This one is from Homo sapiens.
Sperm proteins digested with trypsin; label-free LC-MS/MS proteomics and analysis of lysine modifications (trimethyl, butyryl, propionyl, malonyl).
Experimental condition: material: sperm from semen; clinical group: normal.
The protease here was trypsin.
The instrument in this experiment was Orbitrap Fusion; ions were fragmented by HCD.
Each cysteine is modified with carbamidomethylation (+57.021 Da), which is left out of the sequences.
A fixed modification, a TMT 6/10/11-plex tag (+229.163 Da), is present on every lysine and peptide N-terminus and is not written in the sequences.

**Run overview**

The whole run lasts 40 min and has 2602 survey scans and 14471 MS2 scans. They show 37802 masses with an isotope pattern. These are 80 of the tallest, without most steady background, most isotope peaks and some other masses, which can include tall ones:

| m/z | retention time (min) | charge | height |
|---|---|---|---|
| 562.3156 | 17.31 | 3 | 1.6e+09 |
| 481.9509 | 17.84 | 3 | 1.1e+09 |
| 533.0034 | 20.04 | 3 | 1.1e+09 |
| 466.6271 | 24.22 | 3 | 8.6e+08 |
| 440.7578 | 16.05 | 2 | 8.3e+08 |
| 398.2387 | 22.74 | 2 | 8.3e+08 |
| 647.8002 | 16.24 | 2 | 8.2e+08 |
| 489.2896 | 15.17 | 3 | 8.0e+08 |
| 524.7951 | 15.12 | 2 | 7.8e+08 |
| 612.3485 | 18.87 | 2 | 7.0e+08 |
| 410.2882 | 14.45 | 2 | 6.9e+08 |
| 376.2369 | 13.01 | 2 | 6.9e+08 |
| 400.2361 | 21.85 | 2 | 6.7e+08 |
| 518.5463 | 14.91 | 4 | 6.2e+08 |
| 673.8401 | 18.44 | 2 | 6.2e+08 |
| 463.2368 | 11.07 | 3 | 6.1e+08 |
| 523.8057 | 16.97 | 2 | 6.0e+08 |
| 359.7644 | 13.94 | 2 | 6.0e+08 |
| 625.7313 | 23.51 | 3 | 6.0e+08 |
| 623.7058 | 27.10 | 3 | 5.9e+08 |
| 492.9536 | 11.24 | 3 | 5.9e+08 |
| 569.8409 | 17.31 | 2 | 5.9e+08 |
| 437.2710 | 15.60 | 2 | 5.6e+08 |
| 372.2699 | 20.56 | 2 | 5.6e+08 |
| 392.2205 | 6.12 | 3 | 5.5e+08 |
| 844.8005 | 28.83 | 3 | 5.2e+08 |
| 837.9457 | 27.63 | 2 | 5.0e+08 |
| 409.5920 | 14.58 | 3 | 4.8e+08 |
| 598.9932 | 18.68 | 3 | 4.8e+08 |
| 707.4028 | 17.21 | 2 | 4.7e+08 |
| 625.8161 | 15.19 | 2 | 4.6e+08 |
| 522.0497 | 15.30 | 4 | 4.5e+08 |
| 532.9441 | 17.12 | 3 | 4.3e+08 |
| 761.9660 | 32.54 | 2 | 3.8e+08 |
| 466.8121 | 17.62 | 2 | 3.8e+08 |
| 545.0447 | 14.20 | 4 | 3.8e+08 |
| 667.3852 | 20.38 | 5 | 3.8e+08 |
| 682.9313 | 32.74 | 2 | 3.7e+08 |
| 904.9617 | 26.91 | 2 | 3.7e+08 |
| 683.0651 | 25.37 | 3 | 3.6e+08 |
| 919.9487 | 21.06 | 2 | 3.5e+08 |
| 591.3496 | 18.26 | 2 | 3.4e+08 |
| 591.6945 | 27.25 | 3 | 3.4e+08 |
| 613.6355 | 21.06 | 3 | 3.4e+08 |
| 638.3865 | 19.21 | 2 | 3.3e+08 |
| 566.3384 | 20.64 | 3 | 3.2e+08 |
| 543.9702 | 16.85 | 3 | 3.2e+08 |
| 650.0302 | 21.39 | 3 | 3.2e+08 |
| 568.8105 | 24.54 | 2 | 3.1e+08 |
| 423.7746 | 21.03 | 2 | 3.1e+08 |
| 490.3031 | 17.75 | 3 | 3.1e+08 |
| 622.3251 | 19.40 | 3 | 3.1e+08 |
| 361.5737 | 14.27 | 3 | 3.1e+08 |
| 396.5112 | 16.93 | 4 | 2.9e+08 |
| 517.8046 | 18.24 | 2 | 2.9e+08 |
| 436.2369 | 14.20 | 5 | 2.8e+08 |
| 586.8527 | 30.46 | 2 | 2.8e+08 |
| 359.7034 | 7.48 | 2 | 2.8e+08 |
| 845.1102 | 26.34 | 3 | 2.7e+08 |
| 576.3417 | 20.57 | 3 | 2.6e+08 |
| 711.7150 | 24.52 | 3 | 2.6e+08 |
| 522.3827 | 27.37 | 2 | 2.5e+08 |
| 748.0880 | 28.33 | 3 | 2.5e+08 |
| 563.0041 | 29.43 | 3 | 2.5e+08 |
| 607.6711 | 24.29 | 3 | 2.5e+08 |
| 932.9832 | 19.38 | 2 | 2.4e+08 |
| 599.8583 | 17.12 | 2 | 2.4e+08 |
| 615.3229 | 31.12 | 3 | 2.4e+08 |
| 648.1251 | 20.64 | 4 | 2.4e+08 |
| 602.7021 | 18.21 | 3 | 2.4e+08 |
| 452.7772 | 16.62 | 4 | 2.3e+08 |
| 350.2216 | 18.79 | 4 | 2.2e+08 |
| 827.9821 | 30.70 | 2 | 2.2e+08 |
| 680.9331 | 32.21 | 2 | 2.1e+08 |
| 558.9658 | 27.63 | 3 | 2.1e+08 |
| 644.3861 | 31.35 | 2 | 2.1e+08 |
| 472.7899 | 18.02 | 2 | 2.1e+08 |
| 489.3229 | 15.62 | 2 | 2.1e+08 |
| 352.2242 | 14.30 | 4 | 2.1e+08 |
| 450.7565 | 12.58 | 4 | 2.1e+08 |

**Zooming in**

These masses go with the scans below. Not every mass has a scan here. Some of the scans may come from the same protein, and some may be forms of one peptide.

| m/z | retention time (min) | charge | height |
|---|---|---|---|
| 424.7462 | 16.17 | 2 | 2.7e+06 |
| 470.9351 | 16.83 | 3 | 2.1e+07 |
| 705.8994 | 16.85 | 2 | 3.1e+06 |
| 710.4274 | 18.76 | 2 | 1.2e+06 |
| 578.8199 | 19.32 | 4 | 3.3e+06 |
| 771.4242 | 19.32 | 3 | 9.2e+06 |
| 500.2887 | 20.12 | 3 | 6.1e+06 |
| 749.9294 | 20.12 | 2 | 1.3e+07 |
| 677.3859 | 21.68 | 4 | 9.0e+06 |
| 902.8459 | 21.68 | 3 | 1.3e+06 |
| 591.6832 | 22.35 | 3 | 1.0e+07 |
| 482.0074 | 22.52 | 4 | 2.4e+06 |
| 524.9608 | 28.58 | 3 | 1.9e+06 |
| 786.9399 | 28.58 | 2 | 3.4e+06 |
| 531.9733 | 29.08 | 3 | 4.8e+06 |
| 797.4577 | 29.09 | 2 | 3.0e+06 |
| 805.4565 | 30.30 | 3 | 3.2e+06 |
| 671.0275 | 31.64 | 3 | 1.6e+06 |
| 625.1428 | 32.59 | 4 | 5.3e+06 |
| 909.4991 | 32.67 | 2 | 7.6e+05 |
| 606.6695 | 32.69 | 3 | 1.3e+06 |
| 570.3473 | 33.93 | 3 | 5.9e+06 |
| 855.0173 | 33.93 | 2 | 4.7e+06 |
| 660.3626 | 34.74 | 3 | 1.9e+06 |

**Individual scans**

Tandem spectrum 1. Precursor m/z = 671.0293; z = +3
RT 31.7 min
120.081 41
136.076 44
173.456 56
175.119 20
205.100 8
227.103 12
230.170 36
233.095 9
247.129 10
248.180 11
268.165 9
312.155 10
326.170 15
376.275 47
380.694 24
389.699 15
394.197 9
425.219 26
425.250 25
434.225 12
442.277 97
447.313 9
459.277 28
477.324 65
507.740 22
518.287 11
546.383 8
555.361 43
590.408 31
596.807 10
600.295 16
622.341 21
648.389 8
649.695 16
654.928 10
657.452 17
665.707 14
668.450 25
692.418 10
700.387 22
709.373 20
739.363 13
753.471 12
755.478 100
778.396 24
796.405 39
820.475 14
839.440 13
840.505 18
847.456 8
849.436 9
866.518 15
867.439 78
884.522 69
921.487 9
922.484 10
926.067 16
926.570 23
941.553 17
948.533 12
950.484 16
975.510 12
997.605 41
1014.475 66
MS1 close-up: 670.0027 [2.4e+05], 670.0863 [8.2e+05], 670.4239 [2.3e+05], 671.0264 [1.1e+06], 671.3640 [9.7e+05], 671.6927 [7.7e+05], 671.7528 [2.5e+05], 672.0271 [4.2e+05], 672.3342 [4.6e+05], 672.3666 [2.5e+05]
Candidate peptides:
  TQYSSAM[+15.9949]LESLLPGIR, probability 0.99
Annotated peaks:
- immonium Y, 136.076
- y1, 175.119
- cleaved tag, 230.170
- int LPG, 268.165
- y4-NH3, 425.250
- y4, 442.277
- b2, 459.277
- y5, 555.361
- b3, 622.341
- precursor-CH4SO+++, 649.695
- y6, 668.450
- b4, 709.373
- y7, 755.478
- b5-H2O, 778.396
- b5, 796.405
- b6-H2O, 849.436
- y8-H2O, 866.518
- b6, 867.439
- y8, 884.522
- b7-CH4SO, 950.484
- y9, 997.605
- b7, 1014.475

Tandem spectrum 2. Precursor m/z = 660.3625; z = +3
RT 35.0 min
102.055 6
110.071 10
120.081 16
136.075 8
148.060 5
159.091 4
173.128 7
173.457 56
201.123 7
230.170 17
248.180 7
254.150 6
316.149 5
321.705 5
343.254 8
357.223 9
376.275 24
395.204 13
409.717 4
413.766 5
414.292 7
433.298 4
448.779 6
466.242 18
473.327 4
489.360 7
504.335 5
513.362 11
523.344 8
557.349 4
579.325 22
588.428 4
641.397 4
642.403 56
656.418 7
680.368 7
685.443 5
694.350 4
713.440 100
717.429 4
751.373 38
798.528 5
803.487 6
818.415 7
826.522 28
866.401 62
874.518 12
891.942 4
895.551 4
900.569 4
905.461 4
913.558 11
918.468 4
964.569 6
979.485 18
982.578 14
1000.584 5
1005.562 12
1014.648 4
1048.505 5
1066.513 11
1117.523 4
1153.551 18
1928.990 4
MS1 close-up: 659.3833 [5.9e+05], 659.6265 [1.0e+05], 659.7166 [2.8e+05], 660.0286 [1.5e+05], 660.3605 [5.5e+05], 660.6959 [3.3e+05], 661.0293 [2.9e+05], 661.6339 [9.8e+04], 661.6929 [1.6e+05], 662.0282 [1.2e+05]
Candidate peptides:
  LAVEALSSLDGDLAGRY, probability 0.99
Annotated peaks:
- immonium E, 102.055
- immonium Y, 136.075
- int LS-CO, 173.128
- int LS, 201.123
- cleaved tag, 230.170
- int SLD, 316.149
- b1, 343.254
- y3, 395.204
- b2, 414.292
- y4, 466.242
- b3, 513.362
- y5, 579.325
- b4, 642.403
- a5, 685.443
- y6, 694.350
- b5, 713.440
- y7, 751.373
- a6, 798.528
- b6, 826.522
- y8, 866.401
- b7-H2O, 895.551
- b7, 913.558
- y9, 979.485
- b8-H2O, 982.578
- b8, 1000.584
- y10-H2O, 1048.505
- y10, 1066.513
- y11, 1153.551

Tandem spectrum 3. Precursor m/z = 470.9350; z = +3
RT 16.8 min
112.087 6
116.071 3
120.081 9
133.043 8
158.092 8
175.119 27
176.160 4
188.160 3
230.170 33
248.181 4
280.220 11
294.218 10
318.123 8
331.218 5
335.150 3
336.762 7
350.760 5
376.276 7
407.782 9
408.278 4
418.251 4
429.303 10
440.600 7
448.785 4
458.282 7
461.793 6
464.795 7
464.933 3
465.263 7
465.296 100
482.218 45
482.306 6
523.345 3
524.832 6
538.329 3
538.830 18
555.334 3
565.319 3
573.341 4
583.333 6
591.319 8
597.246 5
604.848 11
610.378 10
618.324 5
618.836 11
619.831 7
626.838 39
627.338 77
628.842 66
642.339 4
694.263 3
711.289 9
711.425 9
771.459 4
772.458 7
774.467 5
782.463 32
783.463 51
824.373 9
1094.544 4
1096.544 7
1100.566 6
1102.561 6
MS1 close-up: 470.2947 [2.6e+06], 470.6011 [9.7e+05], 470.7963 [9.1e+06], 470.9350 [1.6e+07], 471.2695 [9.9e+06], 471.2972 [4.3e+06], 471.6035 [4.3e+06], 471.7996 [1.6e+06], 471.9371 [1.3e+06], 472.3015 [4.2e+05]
Candidate peptides:
  KINDFCR, probability 0.99
Annotated peaks:
- immonium R-NH3, 112.087
- immonium F, 120.081
- immonium C(cam), 133.043
- y1-NH3, 158.092
- y1, 175.119
- cleaved tag, 230.170
- b1++, 294.218
- y2-NH3, 318.123
- y2, 335.150
- b2++, 350.760
- b3++, 407.782
- precursor-H2O+++, 464.933
- precursor-NH3+++, 465.263
- b4++, 465.296
- y3, 482.218
- b5++, 538.830
- y4, 597.246
- y5-NH3, 694.263
- y5, 711.289
- y6, 824.373

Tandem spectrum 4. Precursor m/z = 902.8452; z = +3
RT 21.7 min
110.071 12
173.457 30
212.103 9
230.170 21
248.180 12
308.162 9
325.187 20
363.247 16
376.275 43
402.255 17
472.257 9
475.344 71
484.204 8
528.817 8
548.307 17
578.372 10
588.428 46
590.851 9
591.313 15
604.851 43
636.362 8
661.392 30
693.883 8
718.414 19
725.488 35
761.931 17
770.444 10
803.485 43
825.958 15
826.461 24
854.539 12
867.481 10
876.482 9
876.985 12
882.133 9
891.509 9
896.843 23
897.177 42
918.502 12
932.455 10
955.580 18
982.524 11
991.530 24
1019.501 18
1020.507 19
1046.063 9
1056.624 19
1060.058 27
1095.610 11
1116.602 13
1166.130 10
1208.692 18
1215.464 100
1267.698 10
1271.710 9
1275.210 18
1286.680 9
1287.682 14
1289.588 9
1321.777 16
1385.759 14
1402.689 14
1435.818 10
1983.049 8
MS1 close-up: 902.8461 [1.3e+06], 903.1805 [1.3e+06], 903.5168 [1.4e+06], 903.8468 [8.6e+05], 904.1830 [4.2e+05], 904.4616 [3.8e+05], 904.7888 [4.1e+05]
Candidate peptides:
  TKDEYLINSQTTEHIVK, probability 0.99
Annotated peaks:
- immonium H, 110.071
- cleaved tag, 230.170
- y4++, 363.247
- y1, 376.275
- b3++, 402.255
- y2, 475.344
- y7++, 528.817
- b5++, 548.307
- y3, 588.428
- b6++, 604.851
- y9++, 636.362
- b7++, 661.392
- b8++, 718.414
- y4, 725.488
- b9++, 761.931
- b10++, 825.958
- b10++ iso1, 826.461
- b11-H2O++, 867.481
- b11++, 876.482
- b11++ iso1, 876.985
- precursor-H2O+++, 896.843
- precursor-NH3+++, 897.177
- b12-NH3++, 918.502
- y6, 955.580
- b13-H2O++, 982.524
- b13++, 991.530
- y7, 1056.624
- b14++, 1060.058
- b5, 1095.610
- b15++, 1116.602
- b16++, 1166.130
- b6, 1208.692
- y9, 1271.710
- b7, 1321.777
- y10, 1385.759
- b8, 1435.818

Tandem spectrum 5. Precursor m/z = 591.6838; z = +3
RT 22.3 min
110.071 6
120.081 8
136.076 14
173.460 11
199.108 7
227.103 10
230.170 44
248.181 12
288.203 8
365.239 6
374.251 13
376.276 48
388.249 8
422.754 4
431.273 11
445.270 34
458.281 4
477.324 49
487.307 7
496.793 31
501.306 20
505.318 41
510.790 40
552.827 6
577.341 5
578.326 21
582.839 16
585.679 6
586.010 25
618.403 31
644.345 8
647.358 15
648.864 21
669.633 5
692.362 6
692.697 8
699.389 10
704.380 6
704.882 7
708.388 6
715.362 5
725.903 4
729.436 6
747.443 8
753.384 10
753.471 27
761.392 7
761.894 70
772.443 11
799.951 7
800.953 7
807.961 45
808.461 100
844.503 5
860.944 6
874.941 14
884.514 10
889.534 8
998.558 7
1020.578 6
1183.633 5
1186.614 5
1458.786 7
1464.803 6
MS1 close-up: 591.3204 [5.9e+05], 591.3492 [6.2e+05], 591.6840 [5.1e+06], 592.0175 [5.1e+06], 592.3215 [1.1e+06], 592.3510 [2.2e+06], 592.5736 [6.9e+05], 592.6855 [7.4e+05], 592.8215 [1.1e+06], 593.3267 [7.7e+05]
Candidate peptides:
  KGMNMYLTK, probability 0.99
Annotated peaks:
- immonium Y, 136.076
- cleaved tag, 230.170
- y1, 376.276
- b3++, 388.249
- b4++, 445.270
- y2, 477.324
- b5++, 510.790
- precursor-H2O+++, 585.679
- precursor-NH3+++, 586.010
- b7++, 648.864
- b8++, 699.389
- y4, 753.471
- y5, 884.514
- b4, 889.534
- y6, 998.558
- b5, 1020.578
- b6, 1183.633
- y8, 1186.614

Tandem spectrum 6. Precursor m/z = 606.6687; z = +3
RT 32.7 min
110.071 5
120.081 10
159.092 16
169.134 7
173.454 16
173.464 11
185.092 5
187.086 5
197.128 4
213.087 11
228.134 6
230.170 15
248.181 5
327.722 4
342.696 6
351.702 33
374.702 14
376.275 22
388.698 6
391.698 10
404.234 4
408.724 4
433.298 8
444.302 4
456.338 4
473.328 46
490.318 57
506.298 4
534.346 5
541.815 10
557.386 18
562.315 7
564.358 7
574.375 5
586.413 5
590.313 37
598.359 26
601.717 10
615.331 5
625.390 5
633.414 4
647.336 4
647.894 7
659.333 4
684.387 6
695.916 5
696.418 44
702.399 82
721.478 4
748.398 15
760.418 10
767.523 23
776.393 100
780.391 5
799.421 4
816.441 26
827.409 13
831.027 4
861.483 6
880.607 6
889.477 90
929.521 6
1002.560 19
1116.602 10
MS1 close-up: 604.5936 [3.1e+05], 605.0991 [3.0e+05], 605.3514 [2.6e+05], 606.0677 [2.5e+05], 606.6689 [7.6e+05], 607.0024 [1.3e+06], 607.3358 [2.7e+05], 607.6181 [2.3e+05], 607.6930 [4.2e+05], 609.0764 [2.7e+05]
Candidate peptides:
  SSWWIINPDGGK, probability 0.99
Annotated peaks:
- immonium W, 159.092
- int PD-CO, 185.092
- int PD, 213.087
- int IN, 228.134
- cleaved tag, 230.170
- y5-H2O++, 342.696
- y5++, 351.702
- y1, 376.275
- b2, 404.234
- y6++, 408.724
- y2, 433.298
- y3, 490.318
- a3, 562.315
- b3, 590.313
- y5-H2O, 684.387
- y5, 702.399
- a4, 748.398
- b4, 776.393
- y6-NH3, 799.421
- y6, 816.441
- a5, 861.483
- b5, 889.477
- y7, 929.521
- b6, 1002.560
- b7, 1116.602

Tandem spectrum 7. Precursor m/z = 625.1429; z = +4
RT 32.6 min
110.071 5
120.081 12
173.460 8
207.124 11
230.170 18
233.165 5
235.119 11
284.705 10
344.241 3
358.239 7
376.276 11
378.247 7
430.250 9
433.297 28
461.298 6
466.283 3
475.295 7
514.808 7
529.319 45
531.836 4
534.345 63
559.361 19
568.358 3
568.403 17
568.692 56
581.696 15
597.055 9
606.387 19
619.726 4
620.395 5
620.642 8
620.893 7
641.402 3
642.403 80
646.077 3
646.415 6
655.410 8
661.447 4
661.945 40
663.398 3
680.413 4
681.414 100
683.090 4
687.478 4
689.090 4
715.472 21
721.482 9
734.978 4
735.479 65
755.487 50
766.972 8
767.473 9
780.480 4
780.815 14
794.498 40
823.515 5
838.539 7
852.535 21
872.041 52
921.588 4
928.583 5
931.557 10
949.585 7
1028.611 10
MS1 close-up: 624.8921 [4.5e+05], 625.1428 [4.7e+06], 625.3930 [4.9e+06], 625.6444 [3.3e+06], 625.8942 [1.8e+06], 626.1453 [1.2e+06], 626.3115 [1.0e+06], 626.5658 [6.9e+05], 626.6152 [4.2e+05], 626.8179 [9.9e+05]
Candidate peptides:
  EAVILPIKFPHLFTGK, probability 0.99
Annotated peaks:
- immonium H, 110.071
- immonium F, 120.081
- int PH-CO, 207.124
- cleaved tag, 230.170
- int PH, 235.119
- y1, 376.276
- b2, 430.250
- y2, 433.297
- y6++, 466.283
- y7++, 514.808
- b3, 529.319
- y3, 534.345
- int PIK, 568.403
- b11+++, 568.692
- y11+++, 581.696
- b12+++, 606.387
- precursor-H2O++++, 620.642
- precursor-NH3++++, 620.893
- b4, 642.403
- b13+++, 655.410
- b8++, 661.945
- y4-H2O, 663.398
- y4, 681.414
- b14+++, 689.090
- int PIKF, 715.472
- b9++, 735.479
- b5, 755.487
- y9++, 766.972
- y9++ iso1, 767.473
- y5, 794.498
- y10++, 823.515
- b6, 852.535
- y11++, 872.041
- y12++, 928.583
- y6, 931.557
- int PIKFPH, 949.585
- y7, 1028.611

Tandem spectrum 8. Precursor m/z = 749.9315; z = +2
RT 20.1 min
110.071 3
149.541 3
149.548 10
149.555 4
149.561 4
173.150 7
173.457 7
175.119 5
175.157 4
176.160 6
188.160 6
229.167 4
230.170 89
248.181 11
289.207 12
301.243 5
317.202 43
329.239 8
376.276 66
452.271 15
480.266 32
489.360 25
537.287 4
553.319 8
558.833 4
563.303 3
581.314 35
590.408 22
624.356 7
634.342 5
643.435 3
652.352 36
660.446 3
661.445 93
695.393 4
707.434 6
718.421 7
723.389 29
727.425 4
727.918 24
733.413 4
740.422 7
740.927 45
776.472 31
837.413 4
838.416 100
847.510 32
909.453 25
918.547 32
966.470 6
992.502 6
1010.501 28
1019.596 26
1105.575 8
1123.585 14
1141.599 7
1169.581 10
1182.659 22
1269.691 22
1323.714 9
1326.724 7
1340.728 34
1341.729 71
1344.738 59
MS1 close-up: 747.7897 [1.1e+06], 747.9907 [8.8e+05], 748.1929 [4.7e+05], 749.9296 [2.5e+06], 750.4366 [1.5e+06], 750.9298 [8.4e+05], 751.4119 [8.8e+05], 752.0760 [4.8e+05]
Candidate peptides:
  SYTAADATLK, probability 0.99
Annotated peaks:
- cleaved tag, 230.170
- a1, 289.207
- b1, 317.202
- y1, 376.276
- a2, 452.271
- b2, 480.266
- y2, 489.360
- a3, 553.319
- b3-H2O, 563.303
- b3, 581.314
- y3, 590.408
- a4, 624.356
- b4-H2O, 634.342
- y4-H2O, 643.435
- b4, 652.352
- y4, 661.445
- a5, 695.393
- b5, 723.389
- precursor-H2O++, 740.927
- y5, 776.472
- b6, 838.416
- y6, 847.510
- b7, 909.453
- y7, 918.547
- b8, 1010.501
- y8, 1019.596
- b9-H2O, 1105.575
- b9, 1123.585
- y9, 1182.659

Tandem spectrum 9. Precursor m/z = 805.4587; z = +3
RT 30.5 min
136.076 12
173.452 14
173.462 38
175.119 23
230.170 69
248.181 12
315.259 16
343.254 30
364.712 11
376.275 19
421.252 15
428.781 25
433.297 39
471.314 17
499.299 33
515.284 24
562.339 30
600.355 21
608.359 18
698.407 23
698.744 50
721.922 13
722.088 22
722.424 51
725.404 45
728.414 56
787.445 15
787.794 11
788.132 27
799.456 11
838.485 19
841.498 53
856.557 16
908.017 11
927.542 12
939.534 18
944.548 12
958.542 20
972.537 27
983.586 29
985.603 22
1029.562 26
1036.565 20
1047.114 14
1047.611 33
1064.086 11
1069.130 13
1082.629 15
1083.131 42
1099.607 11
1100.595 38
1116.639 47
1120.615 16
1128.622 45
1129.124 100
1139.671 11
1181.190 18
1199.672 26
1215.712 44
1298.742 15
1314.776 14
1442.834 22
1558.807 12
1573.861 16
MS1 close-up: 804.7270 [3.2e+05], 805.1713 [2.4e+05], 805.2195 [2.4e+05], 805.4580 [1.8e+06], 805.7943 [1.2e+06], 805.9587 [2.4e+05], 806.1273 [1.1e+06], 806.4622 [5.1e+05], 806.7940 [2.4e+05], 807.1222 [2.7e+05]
Candidate peptides:
  LQEQLMGAVVMEKPNIR, probability 0.99
Annotated peaks:
- y1, 175.119
- cleaved tag, 230.170
- a1, 315.259
- b1, 343.254
- y5++, 428.781
- b2, 471.314
- y4, 499.299
- b3, 600.355
- y8++, 608.359
- int EKPN, 698.407
- y11++, 721.922
- b4, 728.414
- y12++, 787.445
- precursor-H2O+++, 799.456
- b5, 841.498
- y5, 856.557
- y14++, 908.017
- a6, 944.548
- b13++, 958.542
- b6, 972.537
- y6, 985.603
- b7, 1029.562
- y16++, 1036.565
- b15++, 1064.086
- y7-NH3, 1099.607
- b8, 1100.595
- y7, 1116.639
- b9, 1199.672
- y8, 1215.712
- b10, 1298.742
- y9, 1314.776
- y11, 1442.834
- b12, 1558.807
- y12, 1573.861

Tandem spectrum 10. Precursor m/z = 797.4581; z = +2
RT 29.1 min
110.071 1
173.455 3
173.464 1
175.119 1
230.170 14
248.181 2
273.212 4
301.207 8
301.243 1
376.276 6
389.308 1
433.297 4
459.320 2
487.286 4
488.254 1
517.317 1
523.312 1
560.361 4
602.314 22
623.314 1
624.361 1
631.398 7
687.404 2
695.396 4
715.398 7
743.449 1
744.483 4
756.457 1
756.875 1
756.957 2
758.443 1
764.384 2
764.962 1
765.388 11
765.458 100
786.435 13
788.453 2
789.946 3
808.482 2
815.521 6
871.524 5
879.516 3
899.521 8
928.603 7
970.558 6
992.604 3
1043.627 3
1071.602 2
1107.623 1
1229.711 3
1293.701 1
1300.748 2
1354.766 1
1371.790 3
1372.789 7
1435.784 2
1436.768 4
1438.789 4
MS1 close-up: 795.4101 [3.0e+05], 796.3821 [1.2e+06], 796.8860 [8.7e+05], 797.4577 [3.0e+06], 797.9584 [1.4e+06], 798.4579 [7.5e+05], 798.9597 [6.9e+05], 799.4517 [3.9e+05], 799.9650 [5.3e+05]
Candidate peptides:
  AWDIAIATM[+15.9949]K, probability 0.99
Annotated peaks:
- cleaved tag, 230.170
- a1, 273.212
- b1, 301.207
- y1, 376.276
- b2, 487.286
- y2, 523.312
- y3-CH4SO, 560.361
- b3, 602.314
- y3, 624.361
- y4-CH4SO, 631.398
- a4, 687.404
- y4, 695.396
- b4, 715.398
- y5-CH4SO, 744.483
- a5, 758.443
- precursor-CH4SO++, 765.458
- b5, 786.435
- precursor-H2O++, 788.453
- y5, 808.482
- y6-CH4SO, 815.521
- a6, 871.524
- y6, 879.516
- b6, 899.521
- y7-CH4SO, 928.603
- b7, 970.558
- y7, 992.604
- y8-CH4SO, 1043.627
- b8, 1071.602
- y8, 1107.623
- y9-CH4SO, 1229.711
- y9, 1293.701

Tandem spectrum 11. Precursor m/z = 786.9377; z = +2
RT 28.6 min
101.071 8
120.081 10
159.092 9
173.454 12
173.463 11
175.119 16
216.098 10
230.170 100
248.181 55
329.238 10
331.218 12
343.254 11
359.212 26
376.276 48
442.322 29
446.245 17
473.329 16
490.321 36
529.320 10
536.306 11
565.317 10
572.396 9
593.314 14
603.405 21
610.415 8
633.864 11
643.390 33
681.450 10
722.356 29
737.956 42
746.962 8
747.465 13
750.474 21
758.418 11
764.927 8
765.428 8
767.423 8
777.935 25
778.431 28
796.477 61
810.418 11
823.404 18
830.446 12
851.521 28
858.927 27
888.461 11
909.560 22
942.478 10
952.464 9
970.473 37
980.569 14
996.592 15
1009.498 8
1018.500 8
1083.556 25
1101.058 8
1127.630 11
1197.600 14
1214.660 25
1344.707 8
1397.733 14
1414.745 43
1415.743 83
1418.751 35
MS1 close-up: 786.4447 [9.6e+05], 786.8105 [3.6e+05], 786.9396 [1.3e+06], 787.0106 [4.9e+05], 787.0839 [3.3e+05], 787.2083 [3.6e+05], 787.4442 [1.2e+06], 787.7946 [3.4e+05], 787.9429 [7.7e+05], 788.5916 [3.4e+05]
Candidate peptides:
  ESFETFINK, probability 0.99
Annotated peaks:
- immonium F, 120.081
- cleaved tag, 230.170
- a1, 331.218
- b1, 359.212
- y1, 376.276
- b2, 446.245
- y2, 490.321
- a3, 565.317
- b3, 593.314
- y3, 603.405
- b4, 722.356
- y4, 750.474
- precursor-H2O++, 777.935
- precursor-NH3++, 778.431
- b5, 823.404
- y5, 851.521
- a6, 942.478
- b6-H2O, 952.464
- b6, 970.473
- y6, 980.569
- b7, 1083.556
- y7, 1127.630
- b8, 1197.600
- y8, 1214.660

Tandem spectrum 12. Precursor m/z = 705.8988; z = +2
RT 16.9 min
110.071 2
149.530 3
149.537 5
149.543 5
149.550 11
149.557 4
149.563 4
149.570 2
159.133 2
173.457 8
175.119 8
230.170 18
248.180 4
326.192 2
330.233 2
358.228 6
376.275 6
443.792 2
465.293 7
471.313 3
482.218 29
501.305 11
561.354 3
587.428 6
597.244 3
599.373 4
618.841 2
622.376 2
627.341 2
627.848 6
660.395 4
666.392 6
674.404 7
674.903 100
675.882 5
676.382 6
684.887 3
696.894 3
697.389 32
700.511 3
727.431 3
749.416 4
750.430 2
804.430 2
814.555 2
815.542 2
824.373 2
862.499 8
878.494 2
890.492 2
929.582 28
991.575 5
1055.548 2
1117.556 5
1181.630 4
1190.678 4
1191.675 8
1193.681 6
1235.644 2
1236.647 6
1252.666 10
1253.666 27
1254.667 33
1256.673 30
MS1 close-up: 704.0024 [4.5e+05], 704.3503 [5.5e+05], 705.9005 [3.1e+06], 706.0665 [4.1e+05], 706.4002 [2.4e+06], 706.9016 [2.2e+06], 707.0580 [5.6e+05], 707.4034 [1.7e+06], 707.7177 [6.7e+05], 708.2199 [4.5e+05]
The same neutral mass as scan 3, in a different charge state and at about the same time. Recurring here: that scan's b4++, y1, y3, y4 and y6.
Candidate peptides:
  KINDFCR, probability 0.98
Annotated peaks:
- y1, 175.119
- cleaved tag, 230.170
- b4++, 465.293
- y3, 482.218
- b1, 587.428
- y4, 597.244
- b6++, 618.841
- precursor-H2O++, 696.894
- precursor-NH3++, 697.389
- b2, 700.511
- b3, 814.555
- y6, 824.373
- b4, 929.582

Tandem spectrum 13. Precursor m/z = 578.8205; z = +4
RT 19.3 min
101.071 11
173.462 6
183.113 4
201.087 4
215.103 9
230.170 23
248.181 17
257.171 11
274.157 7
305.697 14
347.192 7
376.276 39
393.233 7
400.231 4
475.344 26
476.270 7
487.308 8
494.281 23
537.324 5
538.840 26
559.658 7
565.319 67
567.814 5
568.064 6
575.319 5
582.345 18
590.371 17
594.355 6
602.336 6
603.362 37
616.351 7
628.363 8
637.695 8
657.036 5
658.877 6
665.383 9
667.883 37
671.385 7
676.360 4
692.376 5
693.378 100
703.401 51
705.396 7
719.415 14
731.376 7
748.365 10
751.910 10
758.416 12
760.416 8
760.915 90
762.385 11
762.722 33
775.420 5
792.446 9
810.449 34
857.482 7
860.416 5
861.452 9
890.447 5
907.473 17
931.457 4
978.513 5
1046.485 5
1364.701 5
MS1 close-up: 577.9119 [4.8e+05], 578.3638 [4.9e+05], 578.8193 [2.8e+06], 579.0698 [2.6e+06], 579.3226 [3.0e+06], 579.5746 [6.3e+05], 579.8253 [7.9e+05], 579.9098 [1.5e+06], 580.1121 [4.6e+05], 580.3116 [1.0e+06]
Candidate peptides:
  YTAQVDAEEKEDVK, probability 0.99
Annotated peaks:
- immonium Q, 101.071
- int AE, 201.087
- int VD, 215.103
- cleaved tag, 230.170
- y1, 376.276
- b1, 393.233
- y2, 475.344
- b2-H2O, 476.270
- int EK, 487.308
- b2, 494.281
- a3, 537.324
- y5++, 538.840
- b3, 565.319
- y3, 590.371
- y6-H2O++, 594.355
- int KED, 602.336
- y6++, 603.362
- int EEK, 616.351
- y7-H2O++, 658.877
- a4, 665.383
- y7++, 667.883
- b4, 693.378
- y8++, 703.401
- y4, 719.415
- int EKED, 731.376
- y9-H2O++, 751.910
- y9++, 760.915
- b5-NH3, 775.420
- b5, 792.446
- y10++, 810.449
- b6-NH3, 890.447
- b6, 907.473
- b7, 978.513

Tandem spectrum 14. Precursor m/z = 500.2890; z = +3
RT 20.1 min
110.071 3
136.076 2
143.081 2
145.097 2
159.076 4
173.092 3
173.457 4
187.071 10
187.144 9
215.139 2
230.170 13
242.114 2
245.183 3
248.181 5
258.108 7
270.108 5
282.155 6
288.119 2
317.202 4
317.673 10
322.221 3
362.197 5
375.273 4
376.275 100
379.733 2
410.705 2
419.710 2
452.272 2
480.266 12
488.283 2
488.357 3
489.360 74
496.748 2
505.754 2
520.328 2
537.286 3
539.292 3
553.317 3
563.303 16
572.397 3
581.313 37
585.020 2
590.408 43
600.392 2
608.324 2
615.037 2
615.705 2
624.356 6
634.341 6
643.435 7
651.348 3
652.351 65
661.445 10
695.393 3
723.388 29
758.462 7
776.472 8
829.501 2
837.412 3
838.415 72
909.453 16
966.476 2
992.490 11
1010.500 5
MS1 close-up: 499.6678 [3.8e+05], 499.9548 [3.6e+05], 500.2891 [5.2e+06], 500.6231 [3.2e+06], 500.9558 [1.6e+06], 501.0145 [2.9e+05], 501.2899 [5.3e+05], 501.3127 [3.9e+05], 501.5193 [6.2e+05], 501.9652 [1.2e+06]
Same neutral mass as scan 8, at another charge and at about the same time. The peaks in common include scan 8's b6, b7, b8, y1, y2, y3, y4 and y5.
Candidate peptides:
  SYTAADATLK, probability 0.99
Annotated peaks:
- immonium Y, 136.076
- int AA, 143.081
- int TA-CO, 145.097
- int AD-CO, 159.076
- int TA, 173.092
- int AD, 187.071
- int TL-CO, 187.144
- int TL, 215.139
- cleaved tag, 230.170
- y2++, 245.183
- int AAD, 258.108
- int DAT-H2O, 270.108
- int DAT, 288.119
- b1, 317.202
- y4-H2O++, 322.221
- y1, 376.275
- y5-H2O++, 379.733
- a2, 452.272
- b2, 480.266
- y2, 489.360
- a3, 553.317
- b3-H2O, 563.303
- y3-H2O, 572.397
- b3, 581.313
- y3, 590.408
- a4, 624.356
- b4-H2O, 634.341
- y4-H2O, 643.435
- b4, 652.351
- y4, 661.445
- a5, 695.393
- b5, 723.388
- y5-H2O, 758.462
- y5, 776.472
- y6-H2O, 829.501
- b6, 838.415
- b7, 909.453
- b8-H2O, 992.490
- b8, 1010.500

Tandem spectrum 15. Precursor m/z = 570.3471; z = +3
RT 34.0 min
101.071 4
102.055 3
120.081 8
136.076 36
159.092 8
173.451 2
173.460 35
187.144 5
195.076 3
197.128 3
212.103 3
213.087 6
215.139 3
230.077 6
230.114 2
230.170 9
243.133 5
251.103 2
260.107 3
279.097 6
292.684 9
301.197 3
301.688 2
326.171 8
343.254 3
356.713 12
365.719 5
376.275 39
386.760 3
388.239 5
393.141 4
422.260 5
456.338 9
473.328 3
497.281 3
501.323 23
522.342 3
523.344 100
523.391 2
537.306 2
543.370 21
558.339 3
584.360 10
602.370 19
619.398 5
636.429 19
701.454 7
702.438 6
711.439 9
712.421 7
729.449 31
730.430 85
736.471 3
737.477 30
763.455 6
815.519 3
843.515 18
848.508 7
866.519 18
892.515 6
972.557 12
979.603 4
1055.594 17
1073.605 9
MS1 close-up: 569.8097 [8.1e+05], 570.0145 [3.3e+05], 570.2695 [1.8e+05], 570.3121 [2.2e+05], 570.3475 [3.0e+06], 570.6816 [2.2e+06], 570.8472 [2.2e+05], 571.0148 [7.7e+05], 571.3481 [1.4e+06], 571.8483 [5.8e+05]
Candidate peptides:
  TGLTQIETLFK, probability 0.99
Annotated peaks:
- immonium Q, 101.071
- immonium E, 102.055
- immonium F, 120.081
- int LT-CO, 187.144
- int LT-H2O, 197.128
- int TQ-H2O, 212.103
- int LT, 215.139
- int TQ, 230.114
- cleaved tag, 230.170
- int IE, 243.133
- y1, 376.275
- b2, 388.239
- a3, 473.328
- b3, 501.323
- y2, 523.344
- b4-H2O, 584.360
- b4, 602.370
- y3-NH3, 619.398
- y3, 636.429
- a5, 702.438
- b5-H2O, 712.421
- b5, 730.430
- y4, 737.477
- a6, 815.519
- b6, 843.515
- y5-H2O, 848.508
- y5, 866.519
- b7, 972.557
- y6, 979.603
- b8-H2O, 1055.594
- b8, 1073.605

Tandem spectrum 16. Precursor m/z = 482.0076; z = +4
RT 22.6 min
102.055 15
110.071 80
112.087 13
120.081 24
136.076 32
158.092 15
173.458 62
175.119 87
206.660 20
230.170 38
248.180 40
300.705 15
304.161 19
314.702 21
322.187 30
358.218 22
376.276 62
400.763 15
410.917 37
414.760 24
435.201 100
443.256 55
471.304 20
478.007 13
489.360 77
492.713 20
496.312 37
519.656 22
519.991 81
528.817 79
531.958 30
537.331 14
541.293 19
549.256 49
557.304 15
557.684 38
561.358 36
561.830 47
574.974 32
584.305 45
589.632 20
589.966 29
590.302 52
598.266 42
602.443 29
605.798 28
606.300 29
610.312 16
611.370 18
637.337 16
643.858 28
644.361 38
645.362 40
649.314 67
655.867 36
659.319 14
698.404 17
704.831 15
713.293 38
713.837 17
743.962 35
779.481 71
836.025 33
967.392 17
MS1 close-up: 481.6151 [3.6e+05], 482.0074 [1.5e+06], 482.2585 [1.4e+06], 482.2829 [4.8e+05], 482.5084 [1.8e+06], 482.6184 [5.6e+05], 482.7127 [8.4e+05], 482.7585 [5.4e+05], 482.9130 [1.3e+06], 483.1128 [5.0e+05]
Candidate peptides:
  RIESLIDRDYMER, probability 0.99
Annotated peaks:
- immonium E, 102.055
- immonium R-NH3, 112.087
- immonium Y, 136.076
- y1-NH3, 158.092
- y1, 175.119
- cleaved tag, 230.170
- y2, 304.161
- b3++, 314.702
- b4++, 358.218
- b5++, 414.760
- y3, 435.201
- b9+++, 443.256
- b6++, 471.304
- y7++, 492.713
- b7++, 528.817
- b11+++, 541.293
- y8++, 549.256
- b12+++, 584.305
- y4, 598.266
- y9++, 605.798
- y9++ iso1, 606.300
- b3-NH3, 611.370
- y10++, 649.314
- b9-NH3++, 655.867
- b4-NH3, 698.404
- y11-H2O++, 704.831
- y5, 713.293
- y11++, 713.837
- y7-NH3, 967.392

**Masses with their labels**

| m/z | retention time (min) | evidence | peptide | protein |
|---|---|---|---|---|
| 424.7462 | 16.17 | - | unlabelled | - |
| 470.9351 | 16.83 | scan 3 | KINDFCR | UBA6 |
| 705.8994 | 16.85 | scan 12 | KINDFCR | UBA6 |
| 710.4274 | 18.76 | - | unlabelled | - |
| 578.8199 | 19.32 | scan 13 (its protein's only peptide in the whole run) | YTAQVDAEEKEDVK | ATP5PD (rests on one peptide) |
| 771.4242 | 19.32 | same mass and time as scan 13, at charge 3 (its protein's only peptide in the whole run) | YTAQVDAEEKEDVK | ATP5PD (rests on one peptide) |
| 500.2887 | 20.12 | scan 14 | SYTAADATLK | UBA6 |
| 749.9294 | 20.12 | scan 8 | SYTAADATLK | UBA6 |
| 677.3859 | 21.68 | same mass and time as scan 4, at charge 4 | TKDEYLINSQTTEHIVK | IARS2 |
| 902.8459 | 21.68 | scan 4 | TKDEYLINSQTTEHIVK | IARS2 |
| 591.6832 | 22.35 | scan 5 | KGMNMYLTK | NPEPPS (or a close relative) |
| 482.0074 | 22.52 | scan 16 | RIESLIDRDYMER | CUL4A (or a close relative) |
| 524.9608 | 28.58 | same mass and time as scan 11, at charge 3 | ESFETFINK | CUL4A |
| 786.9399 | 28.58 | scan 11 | ESFETFINK | CUL4A |
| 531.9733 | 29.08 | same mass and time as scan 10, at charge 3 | AWDIAIATM[+15.9949]K | FKBP4 |
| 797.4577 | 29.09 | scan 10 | AWDIAIATM[+15.9949]K | FKBP4 |
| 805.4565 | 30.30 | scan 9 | LQEQLMGAVVMEKPNIR | VPS4A |
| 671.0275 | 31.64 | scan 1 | TQYSSAM[+15.9949]LESLLPGIR | NPEPPS |
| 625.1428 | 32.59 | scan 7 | EAVILPIKFPHLFTGK | VPS4A (or a close relative) |
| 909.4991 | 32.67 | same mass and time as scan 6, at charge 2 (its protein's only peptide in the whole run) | SSWWIINPDGGK | FOXO3 (rests on one peptide) |
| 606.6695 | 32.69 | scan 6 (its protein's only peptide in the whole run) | SSWWIINPDGGK | FOXO3 (rests on one peptide) |
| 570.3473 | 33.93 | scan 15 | TGLTQIETLFK | CKB |
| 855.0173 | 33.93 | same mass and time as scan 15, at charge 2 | TGLTQIETLFK | CKB |
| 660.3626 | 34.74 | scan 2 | LAVEALSSLDGDLAGRY | CKB |

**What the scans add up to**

- Scans 1 and 5: 2 peptides of Puromycin-sensitive aminopeptidase (NPEPPS, P55786). These scans cover residues 459-467 and 591-606 of its 919 residues. 1 of the peptides could also come from a close relative.
- Scans 2 and 15: 2 peptides of Creatine kinase B-type (CKB, P12277). These scans cover residues 157-173 and 255-265 of its 381 residues.
- Scans 3, 8, 12 and 14: 2 peptides of Ubiquitin-like modifier-activating enzyme 6 (UBA6, A0AVT1). These scans cover residues 169-175 and 522-531 of its 1052 residues.
- Scans 7 and 9: 2 peptides of Vacuolar protein sorting-associated protein 4A (VPS4A, Q9UN37). These scans cover residues 109-125 and 141-156 of its 437 residues. 1 of the peptides could also come from a close relative.
- Scans 11 and 16: 2 peptides of Cullin-4A (CUL4A, Q13619). These scans cover residues 392-400 and 735-747 of its 759 residues. 1 of the peptides could also come from a close relative.